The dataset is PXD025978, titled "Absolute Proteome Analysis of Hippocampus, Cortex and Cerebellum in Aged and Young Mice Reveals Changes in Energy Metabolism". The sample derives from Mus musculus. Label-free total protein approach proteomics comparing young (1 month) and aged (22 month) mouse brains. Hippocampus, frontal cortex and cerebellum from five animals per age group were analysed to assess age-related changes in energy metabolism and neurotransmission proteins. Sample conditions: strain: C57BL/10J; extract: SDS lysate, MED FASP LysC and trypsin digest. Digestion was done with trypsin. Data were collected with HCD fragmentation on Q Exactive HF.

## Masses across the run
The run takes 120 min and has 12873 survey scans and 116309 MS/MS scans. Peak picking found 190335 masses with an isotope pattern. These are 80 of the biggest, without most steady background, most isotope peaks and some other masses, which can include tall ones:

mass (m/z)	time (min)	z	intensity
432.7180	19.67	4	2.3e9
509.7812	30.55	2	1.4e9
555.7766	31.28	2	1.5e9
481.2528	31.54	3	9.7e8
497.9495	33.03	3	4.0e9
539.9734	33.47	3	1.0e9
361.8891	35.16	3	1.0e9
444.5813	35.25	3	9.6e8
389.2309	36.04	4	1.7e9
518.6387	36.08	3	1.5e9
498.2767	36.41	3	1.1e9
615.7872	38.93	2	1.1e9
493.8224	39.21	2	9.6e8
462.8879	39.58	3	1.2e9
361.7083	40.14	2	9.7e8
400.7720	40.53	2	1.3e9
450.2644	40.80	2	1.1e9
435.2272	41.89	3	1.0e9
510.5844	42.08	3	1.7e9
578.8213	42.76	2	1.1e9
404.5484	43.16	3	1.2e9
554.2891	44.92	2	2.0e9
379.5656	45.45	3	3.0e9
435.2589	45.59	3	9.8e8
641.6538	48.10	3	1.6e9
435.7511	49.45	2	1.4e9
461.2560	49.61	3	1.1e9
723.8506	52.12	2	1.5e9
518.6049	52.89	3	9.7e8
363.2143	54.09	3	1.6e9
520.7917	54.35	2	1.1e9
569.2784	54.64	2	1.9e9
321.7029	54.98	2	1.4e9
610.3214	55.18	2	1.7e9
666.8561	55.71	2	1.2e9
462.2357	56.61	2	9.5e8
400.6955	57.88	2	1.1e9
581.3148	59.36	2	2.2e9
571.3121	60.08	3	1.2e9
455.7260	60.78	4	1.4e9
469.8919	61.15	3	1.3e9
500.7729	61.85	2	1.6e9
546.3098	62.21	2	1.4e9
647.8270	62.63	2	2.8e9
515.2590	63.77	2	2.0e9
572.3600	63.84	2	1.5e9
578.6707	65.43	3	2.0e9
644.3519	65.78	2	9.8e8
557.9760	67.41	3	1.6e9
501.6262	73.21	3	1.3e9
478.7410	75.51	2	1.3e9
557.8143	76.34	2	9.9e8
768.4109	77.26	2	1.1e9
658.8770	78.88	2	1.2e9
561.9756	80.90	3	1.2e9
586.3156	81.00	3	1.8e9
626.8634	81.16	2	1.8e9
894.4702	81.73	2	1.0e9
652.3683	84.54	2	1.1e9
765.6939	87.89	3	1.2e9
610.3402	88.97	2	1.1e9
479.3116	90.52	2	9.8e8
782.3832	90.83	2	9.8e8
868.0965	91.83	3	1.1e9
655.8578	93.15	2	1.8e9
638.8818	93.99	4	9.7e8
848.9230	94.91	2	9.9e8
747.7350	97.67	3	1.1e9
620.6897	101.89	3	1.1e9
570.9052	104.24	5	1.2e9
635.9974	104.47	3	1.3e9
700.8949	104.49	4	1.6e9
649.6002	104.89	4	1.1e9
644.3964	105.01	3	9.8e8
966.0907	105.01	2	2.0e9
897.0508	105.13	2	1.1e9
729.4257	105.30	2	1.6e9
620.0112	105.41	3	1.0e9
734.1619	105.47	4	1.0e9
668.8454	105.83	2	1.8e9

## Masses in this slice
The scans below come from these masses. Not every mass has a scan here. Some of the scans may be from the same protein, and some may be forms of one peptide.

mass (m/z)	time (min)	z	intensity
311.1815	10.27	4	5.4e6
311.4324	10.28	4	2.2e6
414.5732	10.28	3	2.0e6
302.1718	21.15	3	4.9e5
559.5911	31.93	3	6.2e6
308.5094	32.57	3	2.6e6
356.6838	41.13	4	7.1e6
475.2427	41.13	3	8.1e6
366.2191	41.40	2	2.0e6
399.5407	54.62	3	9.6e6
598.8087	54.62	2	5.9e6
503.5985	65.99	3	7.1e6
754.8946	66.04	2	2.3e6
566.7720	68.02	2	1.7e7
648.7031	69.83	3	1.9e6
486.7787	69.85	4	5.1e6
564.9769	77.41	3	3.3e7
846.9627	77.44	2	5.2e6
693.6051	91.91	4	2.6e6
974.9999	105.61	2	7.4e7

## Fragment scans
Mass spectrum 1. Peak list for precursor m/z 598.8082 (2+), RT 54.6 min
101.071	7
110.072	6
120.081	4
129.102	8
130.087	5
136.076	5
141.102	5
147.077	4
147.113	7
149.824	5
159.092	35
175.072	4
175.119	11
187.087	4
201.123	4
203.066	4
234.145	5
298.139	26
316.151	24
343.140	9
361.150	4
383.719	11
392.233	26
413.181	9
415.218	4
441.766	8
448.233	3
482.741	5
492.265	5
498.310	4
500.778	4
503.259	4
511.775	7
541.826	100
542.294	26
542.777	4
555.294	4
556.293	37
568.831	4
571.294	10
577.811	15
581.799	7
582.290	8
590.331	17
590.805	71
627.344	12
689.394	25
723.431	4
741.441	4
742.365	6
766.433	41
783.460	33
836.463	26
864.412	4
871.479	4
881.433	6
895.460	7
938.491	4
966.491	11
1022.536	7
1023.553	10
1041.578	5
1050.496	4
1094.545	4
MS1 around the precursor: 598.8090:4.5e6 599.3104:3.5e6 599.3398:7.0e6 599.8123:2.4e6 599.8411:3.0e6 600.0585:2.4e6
Identified fragments: 159.092 [imm. W] | 836.463 [y7] | 689.394 [y6] | 343.140 [b3-H2O] | 129.102 [y1-H2O] | 147.113 [y1] | 511.775 [y8++] | 1022.536 [y8] | 130.087 [y1-NH3] | 234.145 [y2] | 503.259 [y8-NH3++] | 120.081 [imm. F] | 175.072 [b2] | 1050.496 [b9] | 147.077 [a2] | 555.294 [y9++] | 361.150 [b3]
Call: SSWFGLRESK (prob. 99%)

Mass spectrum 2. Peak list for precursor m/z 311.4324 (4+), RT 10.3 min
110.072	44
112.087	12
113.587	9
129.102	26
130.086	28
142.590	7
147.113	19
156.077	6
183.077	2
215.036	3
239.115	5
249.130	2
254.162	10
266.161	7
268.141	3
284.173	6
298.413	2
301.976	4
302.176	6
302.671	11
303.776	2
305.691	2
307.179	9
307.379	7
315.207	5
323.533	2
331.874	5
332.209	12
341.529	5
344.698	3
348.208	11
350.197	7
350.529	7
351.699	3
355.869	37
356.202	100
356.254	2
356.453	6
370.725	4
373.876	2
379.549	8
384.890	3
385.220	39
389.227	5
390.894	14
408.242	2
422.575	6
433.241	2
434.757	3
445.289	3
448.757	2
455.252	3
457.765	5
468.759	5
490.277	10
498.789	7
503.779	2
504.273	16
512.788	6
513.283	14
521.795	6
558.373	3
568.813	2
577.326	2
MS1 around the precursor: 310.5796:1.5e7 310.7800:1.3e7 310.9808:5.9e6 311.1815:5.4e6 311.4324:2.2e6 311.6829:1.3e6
Identified fragments: 356.202 [b3] | 130.086 [y1-NH3] | 129.102 [y1-H2O] | 147.113 [y1] | 504.273 [b9-NH3++] | 390.894 [y10+++] | 112.087 [imm. R-NH3] | 348.208 [y9+++] | 512.788 [b9++] | 315.207 [y6++] | 468.759 [b8-NH3++] | 370.725 [y7-NH3++] | 434.757 [y8-H2O++] | 445.289 [y4] | 558.373 [y5] | 577.326 [y10-NH3++] | 503.779 [b9-H2O++] | 183.077 [b2-NH3]
Call: AQREQAIRAAK via the M+1 peak (prob. 98%)

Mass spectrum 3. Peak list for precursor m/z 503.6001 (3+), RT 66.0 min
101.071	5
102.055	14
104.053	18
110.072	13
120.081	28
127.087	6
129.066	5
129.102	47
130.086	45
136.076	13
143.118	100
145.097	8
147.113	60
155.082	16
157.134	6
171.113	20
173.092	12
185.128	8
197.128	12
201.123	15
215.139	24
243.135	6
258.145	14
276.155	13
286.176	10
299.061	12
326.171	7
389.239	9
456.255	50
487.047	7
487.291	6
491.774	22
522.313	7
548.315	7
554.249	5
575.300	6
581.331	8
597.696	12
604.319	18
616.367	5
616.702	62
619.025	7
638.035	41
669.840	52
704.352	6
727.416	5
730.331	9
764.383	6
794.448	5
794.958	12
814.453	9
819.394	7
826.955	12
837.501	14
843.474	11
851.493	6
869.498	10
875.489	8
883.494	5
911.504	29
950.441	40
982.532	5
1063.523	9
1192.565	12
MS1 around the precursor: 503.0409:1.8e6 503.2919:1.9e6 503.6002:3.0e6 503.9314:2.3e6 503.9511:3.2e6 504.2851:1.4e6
Identified fragments: 143.118 [a2] | 147.113 [y1] | 669.840 [y11++] | 129.102 [y1-H2O] | 130.086 [y1-NH3] | 171.113 [b2] | 104.053 [imm. M] | 604.319 [y10++] | 102.055 [imm. E] | 258.145 [y2-H2O] | 136.076 [imm. Y] | 276.155 [y2] | 389.239 [y3] | 575.300 [y5] | 704.352 [y6]
Call: GIMYRAIEADIEK (prob. 99%)

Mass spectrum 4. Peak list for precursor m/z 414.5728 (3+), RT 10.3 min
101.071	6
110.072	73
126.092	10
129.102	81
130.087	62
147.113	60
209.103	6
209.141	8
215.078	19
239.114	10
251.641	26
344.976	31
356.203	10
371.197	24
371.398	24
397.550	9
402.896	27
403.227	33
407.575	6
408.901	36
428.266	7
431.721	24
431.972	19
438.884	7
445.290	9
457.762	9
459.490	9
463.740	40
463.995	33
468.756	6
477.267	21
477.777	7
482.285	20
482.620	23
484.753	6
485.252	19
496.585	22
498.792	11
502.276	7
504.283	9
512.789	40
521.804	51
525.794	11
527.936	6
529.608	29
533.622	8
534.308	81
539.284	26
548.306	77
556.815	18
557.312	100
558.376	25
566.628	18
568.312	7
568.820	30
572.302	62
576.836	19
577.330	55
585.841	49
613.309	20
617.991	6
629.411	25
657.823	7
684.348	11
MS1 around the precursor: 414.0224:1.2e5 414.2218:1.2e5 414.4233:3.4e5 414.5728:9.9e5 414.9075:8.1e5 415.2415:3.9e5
Identified fragments: 129.102 [y1-H2O] | 548.306 [b10++] | 130.087 [y1-NH3] | 147.113 [y1] | 577.330 [y10-NH3++] | 521.804 [y9++] | 585.841 [y10++] | 512.789 [b9++] | 408.901 [prec-NH3+++] | 558.376 [y5] | 629.411 [y6] | 477.267 [b8++] | 613.309 [b5] | 485.252 [b4] | 576.836 [y10-H2O++] | 684.348 [b6] | 356.203 [b3] | 504.283 [b9-NH3++] | 445.290 [y4] | 428.266 [y4-NH3] | 101.071 [imm. Q] | 468.756 [b8-NH3++]
Call: AQREQAIRAAK (prob. 90%)

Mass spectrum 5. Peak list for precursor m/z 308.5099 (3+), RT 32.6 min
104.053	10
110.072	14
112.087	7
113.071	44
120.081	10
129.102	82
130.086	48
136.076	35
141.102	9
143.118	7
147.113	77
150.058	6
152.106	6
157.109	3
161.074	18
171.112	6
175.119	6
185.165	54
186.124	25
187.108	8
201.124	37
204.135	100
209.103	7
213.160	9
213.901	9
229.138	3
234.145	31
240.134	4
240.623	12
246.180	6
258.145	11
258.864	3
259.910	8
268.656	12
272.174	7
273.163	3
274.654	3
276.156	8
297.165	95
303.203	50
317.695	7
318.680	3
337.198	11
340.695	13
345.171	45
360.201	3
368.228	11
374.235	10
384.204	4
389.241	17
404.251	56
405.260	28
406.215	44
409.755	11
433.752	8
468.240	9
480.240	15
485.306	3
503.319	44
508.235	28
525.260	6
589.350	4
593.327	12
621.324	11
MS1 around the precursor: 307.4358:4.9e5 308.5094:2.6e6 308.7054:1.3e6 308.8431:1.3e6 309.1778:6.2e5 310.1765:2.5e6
Identified fragments: 204.135 [y2] | 129.102 [y1-H2O] | 147.113 [y1] | 303.203 [y3] | 130.086 [y1-NH3] | 345.171 [b3] | 136.076 [imm. Y] | 508.235 [b4] | 186.124 [y2-H2O] | 161.074 [a2] | 480.240 [a4] | 593.327 [a5] | 368.228 [y6++] | 621.324 [b5] | 104.053 [imm. M] | 187.108 [y2-NH3] | 433.752 [y7++] | 112.087 [imm. R-NH3] | 152.106 [y3++]
Call: GMRYIVGK (prob. 99%)

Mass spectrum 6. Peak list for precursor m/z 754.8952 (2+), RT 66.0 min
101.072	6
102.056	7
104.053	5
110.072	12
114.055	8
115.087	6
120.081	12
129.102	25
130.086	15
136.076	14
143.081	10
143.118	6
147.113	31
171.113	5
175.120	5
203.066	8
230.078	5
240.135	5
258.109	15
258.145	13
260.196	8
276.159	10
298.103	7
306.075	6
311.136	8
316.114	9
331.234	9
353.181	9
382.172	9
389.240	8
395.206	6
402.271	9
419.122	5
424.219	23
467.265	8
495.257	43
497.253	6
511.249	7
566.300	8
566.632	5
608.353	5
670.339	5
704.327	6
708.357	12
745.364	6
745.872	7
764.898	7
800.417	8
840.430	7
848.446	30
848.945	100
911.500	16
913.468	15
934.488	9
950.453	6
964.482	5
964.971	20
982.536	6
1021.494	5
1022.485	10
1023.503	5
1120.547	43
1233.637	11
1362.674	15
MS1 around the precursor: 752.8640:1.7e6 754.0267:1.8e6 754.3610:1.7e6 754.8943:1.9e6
The same neutral mass as scan 3, in a different charge state and at about the same time. The peaks in common include scan 3's b2, y1, y2 and y3.
Identified fragments: 1120.547 [b10] | 147.113 [y1] | 129.102 [y1-H2O] | 130.086 [y1-NH3] | 1362.674 [b12] | 136.076 [imm. Y] | 258.145 [y2-H2O] | 1233.637 [b11] | 276.159 [y2] | 934.488 [b8] | 316.114 [int. EAD] | 389.240 [y3] | 298.103 [int. EAD-H2O] | 102.056 [imm. E] | 143.118 [a2] | 171.113 [b2] | 104.053 [imm. M]
Call: GIMYRAIEADIEK (prob. 90%)

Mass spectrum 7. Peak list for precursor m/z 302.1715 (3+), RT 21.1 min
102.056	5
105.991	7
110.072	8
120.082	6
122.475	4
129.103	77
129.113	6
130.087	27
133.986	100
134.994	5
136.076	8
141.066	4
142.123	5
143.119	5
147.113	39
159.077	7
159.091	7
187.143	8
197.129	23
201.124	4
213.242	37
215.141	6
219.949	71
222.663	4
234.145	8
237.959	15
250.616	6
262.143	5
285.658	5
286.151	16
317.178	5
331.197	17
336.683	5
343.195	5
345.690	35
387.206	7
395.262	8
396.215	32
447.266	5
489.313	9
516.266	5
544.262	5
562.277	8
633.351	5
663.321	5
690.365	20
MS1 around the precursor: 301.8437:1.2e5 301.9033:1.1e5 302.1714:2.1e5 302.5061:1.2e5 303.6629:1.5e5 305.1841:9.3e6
Identified fragments: 129.103 [y1-H2O] | 147.113 [y1] | 345.690 [y6++] | 396.215 [y7++] | 130.087 [y1-NH3] | 197.129 [b2-H2O] | 690.365 [y6] | 187.143 [a2] | 234.145 [y2] | 159.091 [imm. W] | 387.206 [y7-H2O++] | 215.141 [b2] | 129.113 [imm. R] | 336.683 [y6-H2O++] | 317.178 [y5++] | 447.266 [y4] | 633.351 [y5]
Call: LTGWRGSK (prob. 99%)

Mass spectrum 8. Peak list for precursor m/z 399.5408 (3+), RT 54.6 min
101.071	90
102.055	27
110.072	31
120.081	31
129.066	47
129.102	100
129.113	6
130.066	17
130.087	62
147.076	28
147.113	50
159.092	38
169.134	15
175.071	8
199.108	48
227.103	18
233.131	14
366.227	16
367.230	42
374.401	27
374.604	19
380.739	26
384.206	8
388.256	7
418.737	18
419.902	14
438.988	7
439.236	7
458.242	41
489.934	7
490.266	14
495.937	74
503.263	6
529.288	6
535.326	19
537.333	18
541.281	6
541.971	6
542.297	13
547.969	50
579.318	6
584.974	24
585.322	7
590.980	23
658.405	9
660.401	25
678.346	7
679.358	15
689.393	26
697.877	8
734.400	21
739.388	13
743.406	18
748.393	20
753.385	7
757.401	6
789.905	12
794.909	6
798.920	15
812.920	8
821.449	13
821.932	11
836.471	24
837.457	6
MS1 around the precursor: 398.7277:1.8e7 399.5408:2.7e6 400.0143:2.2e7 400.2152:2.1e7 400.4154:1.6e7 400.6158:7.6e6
Same neutral mass as scan 1, in a different charge state and at about the same time. The peaks in common include scan 1's b2, y1, y6 and y7.
Identified fragments: 129.102 [y1-H2O] | 130.087 [y1-NH3] | 147.113 [y1] | 159.092 [imm. W] | 120.081 [imm. F] | 147.076 [a2] | 102.055 [imm. E] | 689.393 [y6] | 836.471 [y7] | 418.737 [y7++] | 175.071 [b2] | 503.263 [y8-NH3++] | 129.113 [imm. R]
Call: SSWFGLRESK (prob. 90%)

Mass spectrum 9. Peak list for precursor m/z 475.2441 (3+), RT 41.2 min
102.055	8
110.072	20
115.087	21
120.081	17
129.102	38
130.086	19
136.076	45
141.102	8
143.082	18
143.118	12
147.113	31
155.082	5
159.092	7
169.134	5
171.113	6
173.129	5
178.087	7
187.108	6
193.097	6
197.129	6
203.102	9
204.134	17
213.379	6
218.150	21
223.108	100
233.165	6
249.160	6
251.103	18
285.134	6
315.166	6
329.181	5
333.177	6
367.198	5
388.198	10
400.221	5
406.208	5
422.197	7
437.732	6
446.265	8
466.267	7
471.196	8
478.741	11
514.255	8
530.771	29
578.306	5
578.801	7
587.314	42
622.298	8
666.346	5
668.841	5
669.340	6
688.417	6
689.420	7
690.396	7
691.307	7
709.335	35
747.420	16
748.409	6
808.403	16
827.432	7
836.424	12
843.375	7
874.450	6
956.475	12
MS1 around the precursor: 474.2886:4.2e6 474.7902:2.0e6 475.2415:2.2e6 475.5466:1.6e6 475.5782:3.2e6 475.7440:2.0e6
Identified fragments: 223.108 [a2] | 136.076 [imm. Y] | 587.314 [y9++] | 129.102 [y1-H2O] | 147.113 [y1] | 530.771 [y8++] | 218.150 [y2] | 110.072 [imm. H] | 130.086 [y1-NH3] | 251.103 [b2] | 102.055 [imm. E] | 578.801 [y9-NH3++] | 159.092 [imm. W] | 437.732 [y7++] | 669.340 [y10++ isotope] | 874.450 [y7] | 329.181 [y3-H2O] | 668.841 [y10++] | 578.306 [y9-H2O++]
Call: SYLWARYHEAK (prob. 99%)

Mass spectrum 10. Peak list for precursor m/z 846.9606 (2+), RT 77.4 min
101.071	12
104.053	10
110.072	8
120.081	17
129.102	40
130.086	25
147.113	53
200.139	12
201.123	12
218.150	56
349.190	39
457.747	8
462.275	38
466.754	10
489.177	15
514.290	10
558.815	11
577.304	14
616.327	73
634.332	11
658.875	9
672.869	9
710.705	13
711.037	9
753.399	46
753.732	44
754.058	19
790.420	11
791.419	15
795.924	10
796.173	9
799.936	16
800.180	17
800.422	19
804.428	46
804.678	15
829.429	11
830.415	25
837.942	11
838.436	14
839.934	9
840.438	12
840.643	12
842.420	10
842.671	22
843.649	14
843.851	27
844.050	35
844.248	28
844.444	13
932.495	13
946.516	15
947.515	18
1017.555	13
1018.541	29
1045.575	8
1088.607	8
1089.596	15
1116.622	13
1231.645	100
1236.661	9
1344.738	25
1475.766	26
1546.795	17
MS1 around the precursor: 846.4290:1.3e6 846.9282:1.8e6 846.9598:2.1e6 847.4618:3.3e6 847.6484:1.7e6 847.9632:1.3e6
Identified fragments: 1231.645 [b12] | 616.327 [b12++] | 218.150 [y2] | 147.113 [y1] | 129.102 [y1-H2O] | 349.190 [y3] | 462.275 [y4] | 1475.766 [b14] | 1344.738 [b13] | 130.086 [y1-NH3] | 120.081 [imm. F] | 1546.795 [b15] | 838.436 [prec-NH3++] | 577.304 [y5] | 932.495 [b9] | 1116.622 [b11] | 101.071 [imm. Q] | 201.123 [y2-NH3] | 200.139 [y2-H2O] | 837.942 [prec-H2O++] | 558.815 [b11++] | 514.290 [b10-H2O++] | 104.053 [imm. M] | 466.754 [b9++] | 672.869 [b13++] | 457.747 [b9-H2O++] | 1045.575 [b10]
Call: FQRAITGASLADIMAK (prob. 90%)

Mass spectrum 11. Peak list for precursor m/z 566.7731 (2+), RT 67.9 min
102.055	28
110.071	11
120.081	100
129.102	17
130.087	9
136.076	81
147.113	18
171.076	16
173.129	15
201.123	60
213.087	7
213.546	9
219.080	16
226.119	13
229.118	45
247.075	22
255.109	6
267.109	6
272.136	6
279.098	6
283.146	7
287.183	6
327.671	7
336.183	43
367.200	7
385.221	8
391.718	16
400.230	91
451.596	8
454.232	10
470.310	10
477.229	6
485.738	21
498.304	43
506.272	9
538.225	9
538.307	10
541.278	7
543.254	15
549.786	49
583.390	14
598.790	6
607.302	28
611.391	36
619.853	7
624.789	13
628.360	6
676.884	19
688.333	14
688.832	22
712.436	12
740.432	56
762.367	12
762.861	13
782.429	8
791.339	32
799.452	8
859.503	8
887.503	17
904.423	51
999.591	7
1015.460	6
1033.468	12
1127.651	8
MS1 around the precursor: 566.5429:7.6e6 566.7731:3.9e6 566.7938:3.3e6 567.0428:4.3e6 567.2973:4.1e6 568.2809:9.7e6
Identified fragments: 120.081 [imm. F] | 136.076 [imm. Y] | 201.123 [a2] | 904.423 [y8] | 229.118 [b2] | 791.339 [y7] | 102.055 [imm. E] | 147.113 [y1] | 129.102 [y1-H2O] | 688.333 [y6] | 1033.468 [y9] | 454.232 [y4] | 130.087 [y1-NH3] | 367.200 [y3] | 1015.460 [y9-H2O]
Call: VELCSFSGYK (prob. 99%)

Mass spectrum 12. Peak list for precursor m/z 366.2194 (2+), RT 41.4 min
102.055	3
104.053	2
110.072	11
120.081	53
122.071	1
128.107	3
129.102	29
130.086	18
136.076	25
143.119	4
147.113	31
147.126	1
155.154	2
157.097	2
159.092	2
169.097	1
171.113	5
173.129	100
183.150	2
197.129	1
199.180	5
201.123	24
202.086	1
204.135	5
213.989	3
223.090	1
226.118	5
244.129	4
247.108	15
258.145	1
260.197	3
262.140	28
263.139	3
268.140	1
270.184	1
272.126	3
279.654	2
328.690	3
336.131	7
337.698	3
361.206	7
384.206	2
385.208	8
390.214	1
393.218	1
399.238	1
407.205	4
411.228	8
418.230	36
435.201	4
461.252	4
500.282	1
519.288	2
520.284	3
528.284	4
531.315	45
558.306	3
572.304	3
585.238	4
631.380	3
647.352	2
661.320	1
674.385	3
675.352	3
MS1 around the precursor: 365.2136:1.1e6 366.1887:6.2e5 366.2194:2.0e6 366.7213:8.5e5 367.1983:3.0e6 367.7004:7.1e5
Identified fragments: 173.129 [a2] | 531.315 [y5] | 418.230 [y4] | 147.113 [y1] | 129.102 [y1-H2O] | 262.140 [y2] | 201.123 [b2] | 130.086 [y1-NH3] | 385.208 [int. IGVD] | 361.206 [y3] | 171.113 [int. IG] | 244.129 [y2-H2O] | 143.119 [int. IG-CO] | 272.126 [int. GVD] | 157.097 [int. GV]
Call: SLIGVDK (prob. 80%)

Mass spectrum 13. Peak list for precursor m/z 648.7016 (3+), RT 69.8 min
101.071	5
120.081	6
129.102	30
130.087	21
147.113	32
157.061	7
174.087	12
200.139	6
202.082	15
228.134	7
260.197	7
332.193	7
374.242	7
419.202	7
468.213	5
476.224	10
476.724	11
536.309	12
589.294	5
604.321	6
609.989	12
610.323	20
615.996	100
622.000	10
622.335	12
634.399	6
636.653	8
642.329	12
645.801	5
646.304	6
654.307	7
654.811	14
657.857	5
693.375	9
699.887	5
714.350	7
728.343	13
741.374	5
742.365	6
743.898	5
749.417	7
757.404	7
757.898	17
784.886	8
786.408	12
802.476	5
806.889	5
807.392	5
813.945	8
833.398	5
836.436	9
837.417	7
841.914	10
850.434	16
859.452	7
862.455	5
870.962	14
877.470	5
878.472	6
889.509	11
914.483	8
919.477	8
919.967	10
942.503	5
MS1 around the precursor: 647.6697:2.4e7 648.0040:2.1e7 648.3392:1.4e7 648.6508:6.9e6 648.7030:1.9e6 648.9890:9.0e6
Identified fragments: 147.113 [y1] | 129.102 [y1-H2O] | 130.087 [y1-NH3] | 889.509 [y8] | 260.197 [y2] | 200.139 [y3-NH3++] | 101.071 [a1] | 802.476 [y7] | 942.503 [b9]
Call: QPRTSLSTALSSGLERLK (prob. 90%)

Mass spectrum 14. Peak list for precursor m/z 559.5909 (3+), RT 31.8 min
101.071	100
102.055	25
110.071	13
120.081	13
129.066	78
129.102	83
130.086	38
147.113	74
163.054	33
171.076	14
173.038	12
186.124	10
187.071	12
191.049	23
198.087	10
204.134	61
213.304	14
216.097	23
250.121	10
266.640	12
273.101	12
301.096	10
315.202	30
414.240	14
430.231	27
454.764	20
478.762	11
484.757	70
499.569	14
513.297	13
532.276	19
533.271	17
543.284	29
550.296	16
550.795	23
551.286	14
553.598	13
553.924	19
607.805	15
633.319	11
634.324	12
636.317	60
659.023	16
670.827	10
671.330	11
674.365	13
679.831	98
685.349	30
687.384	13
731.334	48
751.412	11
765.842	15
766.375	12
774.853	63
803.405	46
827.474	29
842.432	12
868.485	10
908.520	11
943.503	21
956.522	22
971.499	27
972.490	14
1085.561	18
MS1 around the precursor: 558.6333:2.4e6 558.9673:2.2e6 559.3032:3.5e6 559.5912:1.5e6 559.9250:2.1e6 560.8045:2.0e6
Identified fragments: 101.071 [a2] | 679.831 [y13++] | 129.102 [y1-H2O] | 129.066 [b2] | 147.113 [y1] | 774.853 [y15++] | 204.134 [y2] | 636.317 [y12++] | 731.334 [y14++] | 130.086 [y1-NH3] | 163.054 [int. SC-CO] | 827.474 [y8] | 543.284 [y10++] | 430.231 [y4] | 102.055 [imm. E] | 191.049 [int. SC] | 216.097 [b3] | 956.522 [y9] | 1085.561 [y10] | 607.805 [y11++] | 414.240 [y8++] | 173.038 [int. SC-H2O] | 187.071 [int. GE] | 478.762 [y9++] | 671.330 [y13-H2O++ isotope] | 198.087 [b3-H2O] | 186.124 [y2-H2O] | 670.827 [y13-H2O++] | 301.096 [b4-H2O]
Call: GASCSGEEEGARLPEGK (prob. 99%)

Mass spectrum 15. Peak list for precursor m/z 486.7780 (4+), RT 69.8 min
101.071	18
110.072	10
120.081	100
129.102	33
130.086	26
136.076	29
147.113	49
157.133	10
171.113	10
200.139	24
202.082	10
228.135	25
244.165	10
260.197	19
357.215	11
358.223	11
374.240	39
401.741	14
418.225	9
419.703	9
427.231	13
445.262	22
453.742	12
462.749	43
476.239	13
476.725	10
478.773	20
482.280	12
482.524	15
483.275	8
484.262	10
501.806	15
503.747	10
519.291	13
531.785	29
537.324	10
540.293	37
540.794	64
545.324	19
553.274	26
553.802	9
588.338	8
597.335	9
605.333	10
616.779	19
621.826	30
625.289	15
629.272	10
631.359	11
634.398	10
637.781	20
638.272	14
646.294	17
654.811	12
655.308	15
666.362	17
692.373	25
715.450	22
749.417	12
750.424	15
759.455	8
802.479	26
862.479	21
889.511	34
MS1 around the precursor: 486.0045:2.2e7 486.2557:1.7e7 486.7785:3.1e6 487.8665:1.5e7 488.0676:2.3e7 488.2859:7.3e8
Same neutral mass as scan 13, at another charge and at about the same time. The peaks in common include scan 13's y1, y2, y7 and y8.
Identified fragments: 147.113 [y1] | 462.749 [b9-H2O++] | 889.511 [y8] | 129.102 [y1-H2O] | 802.479 [y7] | 553.274 [b5-NH3] | 130.086 [y1-NH3] | 200.139 [y3-NH3++] | 715.450 [y6] | 445.262 [y8++] | 260.197 [y2] | 101.071 [a1] | 666.362 [b6-NH3] | 501.806 [y9++] | 482.524 [prec-NH3++++] | 401.741 [y7++] | 519.291 [b10-H2O++] | 427.231 [b8-H2O++] | 482.280 [prec-H2O++++] | 358.223 [y6++] | 631.359 [y12++] | 537.324 [y10++] | 483.275 [b4]
Call: QPRTSLSTALSSGLERLK (prob. 99%)

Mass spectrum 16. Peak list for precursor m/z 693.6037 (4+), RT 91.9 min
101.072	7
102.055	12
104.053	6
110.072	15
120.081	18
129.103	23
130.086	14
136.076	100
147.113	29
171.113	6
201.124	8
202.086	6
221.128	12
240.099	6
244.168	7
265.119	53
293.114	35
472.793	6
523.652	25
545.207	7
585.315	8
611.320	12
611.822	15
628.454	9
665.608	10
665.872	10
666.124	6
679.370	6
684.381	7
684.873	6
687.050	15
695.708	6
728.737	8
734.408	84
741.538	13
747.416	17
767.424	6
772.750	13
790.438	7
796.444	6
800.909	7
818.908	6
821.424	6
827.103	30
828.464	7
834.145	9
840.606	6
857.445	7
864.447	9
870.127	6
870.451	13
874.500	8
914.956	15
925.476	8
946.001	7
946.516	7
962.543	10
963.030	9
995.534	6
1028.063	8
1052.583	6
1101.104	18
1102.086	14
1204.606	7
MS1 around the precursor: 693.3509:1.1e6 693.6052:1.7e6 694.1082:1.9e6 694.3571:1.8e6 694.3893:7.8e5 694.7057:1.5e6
Identified fragments: 136.076 [imm. Y] | 734.408 [y19+++] | 265.119 [a2] | 293.114 [b2] | 827.103 [y21+++] | 147.113 [y1] | 129.103 [y1-H2O] | 120.081 [imm. F] | 1101.104 [y19++] | 110.072 [imm. H] | 130.086 [y1-NH3] | 772.750 [y20+++] | 102.055 [imm. E] | 101.072 [imm. Q] | 171.113 [int. GL] | 870.127 [y22+++] | 1052.583 [y18++] | 104.053 [imm. M] | 472.793 [y8++]
Call: YEYDPSFAIRGLHYDVQRAVLMK (prob. 90%)

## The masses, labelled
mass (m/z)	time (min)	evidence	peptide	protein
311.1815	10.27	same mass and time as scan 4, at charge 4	AQREQAIRAAK	Rpl24
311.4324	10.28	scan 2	AQREQAIRAAK via the M+1 peak	Rpl24
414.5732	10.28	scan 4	AQREQAIRAAK	Rpl24
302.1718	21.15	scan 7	LTGWRGSK	Nt5dc3
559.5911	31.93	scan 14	GASCSGEEEGARLPEGK	Rab11fip5
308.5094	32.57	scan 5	GMRYIVGK	Nt5dc3
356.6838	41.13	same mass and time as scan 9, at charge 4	SYLWARYHEAK	Nt5dc3
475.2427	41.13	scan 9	SYLWARYHEAK	Nt5dc3
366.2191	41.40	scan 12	SLIGVDK (uncertain)	Rab11fip5, if the peptide is right
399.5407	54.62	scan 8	SSWFGLRESK	Rab11fip5
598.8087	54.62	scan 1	SSWFGLRESK	Rab11fip5
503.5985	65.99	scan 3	GIMYRAIEADIEK	Nt5dc3
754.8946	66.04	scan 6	GIMYRAIEADIEK	Nt5dc3
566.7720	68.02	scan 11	VELCSFSGYK	Rpl24
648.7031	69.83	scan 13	QPRTSLSTALSSGLERLK	Rab11fip5
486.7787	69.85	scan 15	QPRTSLSTALSSGLERLK	Rab11fip5
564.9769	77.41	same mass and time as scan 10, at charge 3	FQRAITGASLADIMAK	Rpl24
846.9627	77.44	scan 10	FQRAITGASLADIMAK	Rpl24
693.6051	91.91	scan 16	YEYDPSFAIRGLHYDVQRAVLMK	Nt5dc3
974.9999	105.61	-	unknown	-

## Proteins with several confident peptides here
- Scans 1, 8, 13, 14 and 15: 3 peptides of Rab11 family-interacting protein 5 (Rab11fip5, Q8R361). These scans cover residues 412-428, 499-508 and 535-552 of its 645 residues. Scan 12 may belong here too.
- Scans 2, 4, 10 and 11: 3 peptides of Large ribosomal subunit protein eL24 (Rpl24, Q8BP67). These scans cover residues 3-12, 78-93 and 103-113 of its 157 residues.
- Scans 3, 5, 6, 7, 9 and 16: 5 peptides of 5'-nucleotidase domain-containing protein 3 (Nt5dc3, Q3UHB1). These scans cover residues 53-63, 137-159, 259-271, 307-314 and 374-381 of its 546 residues.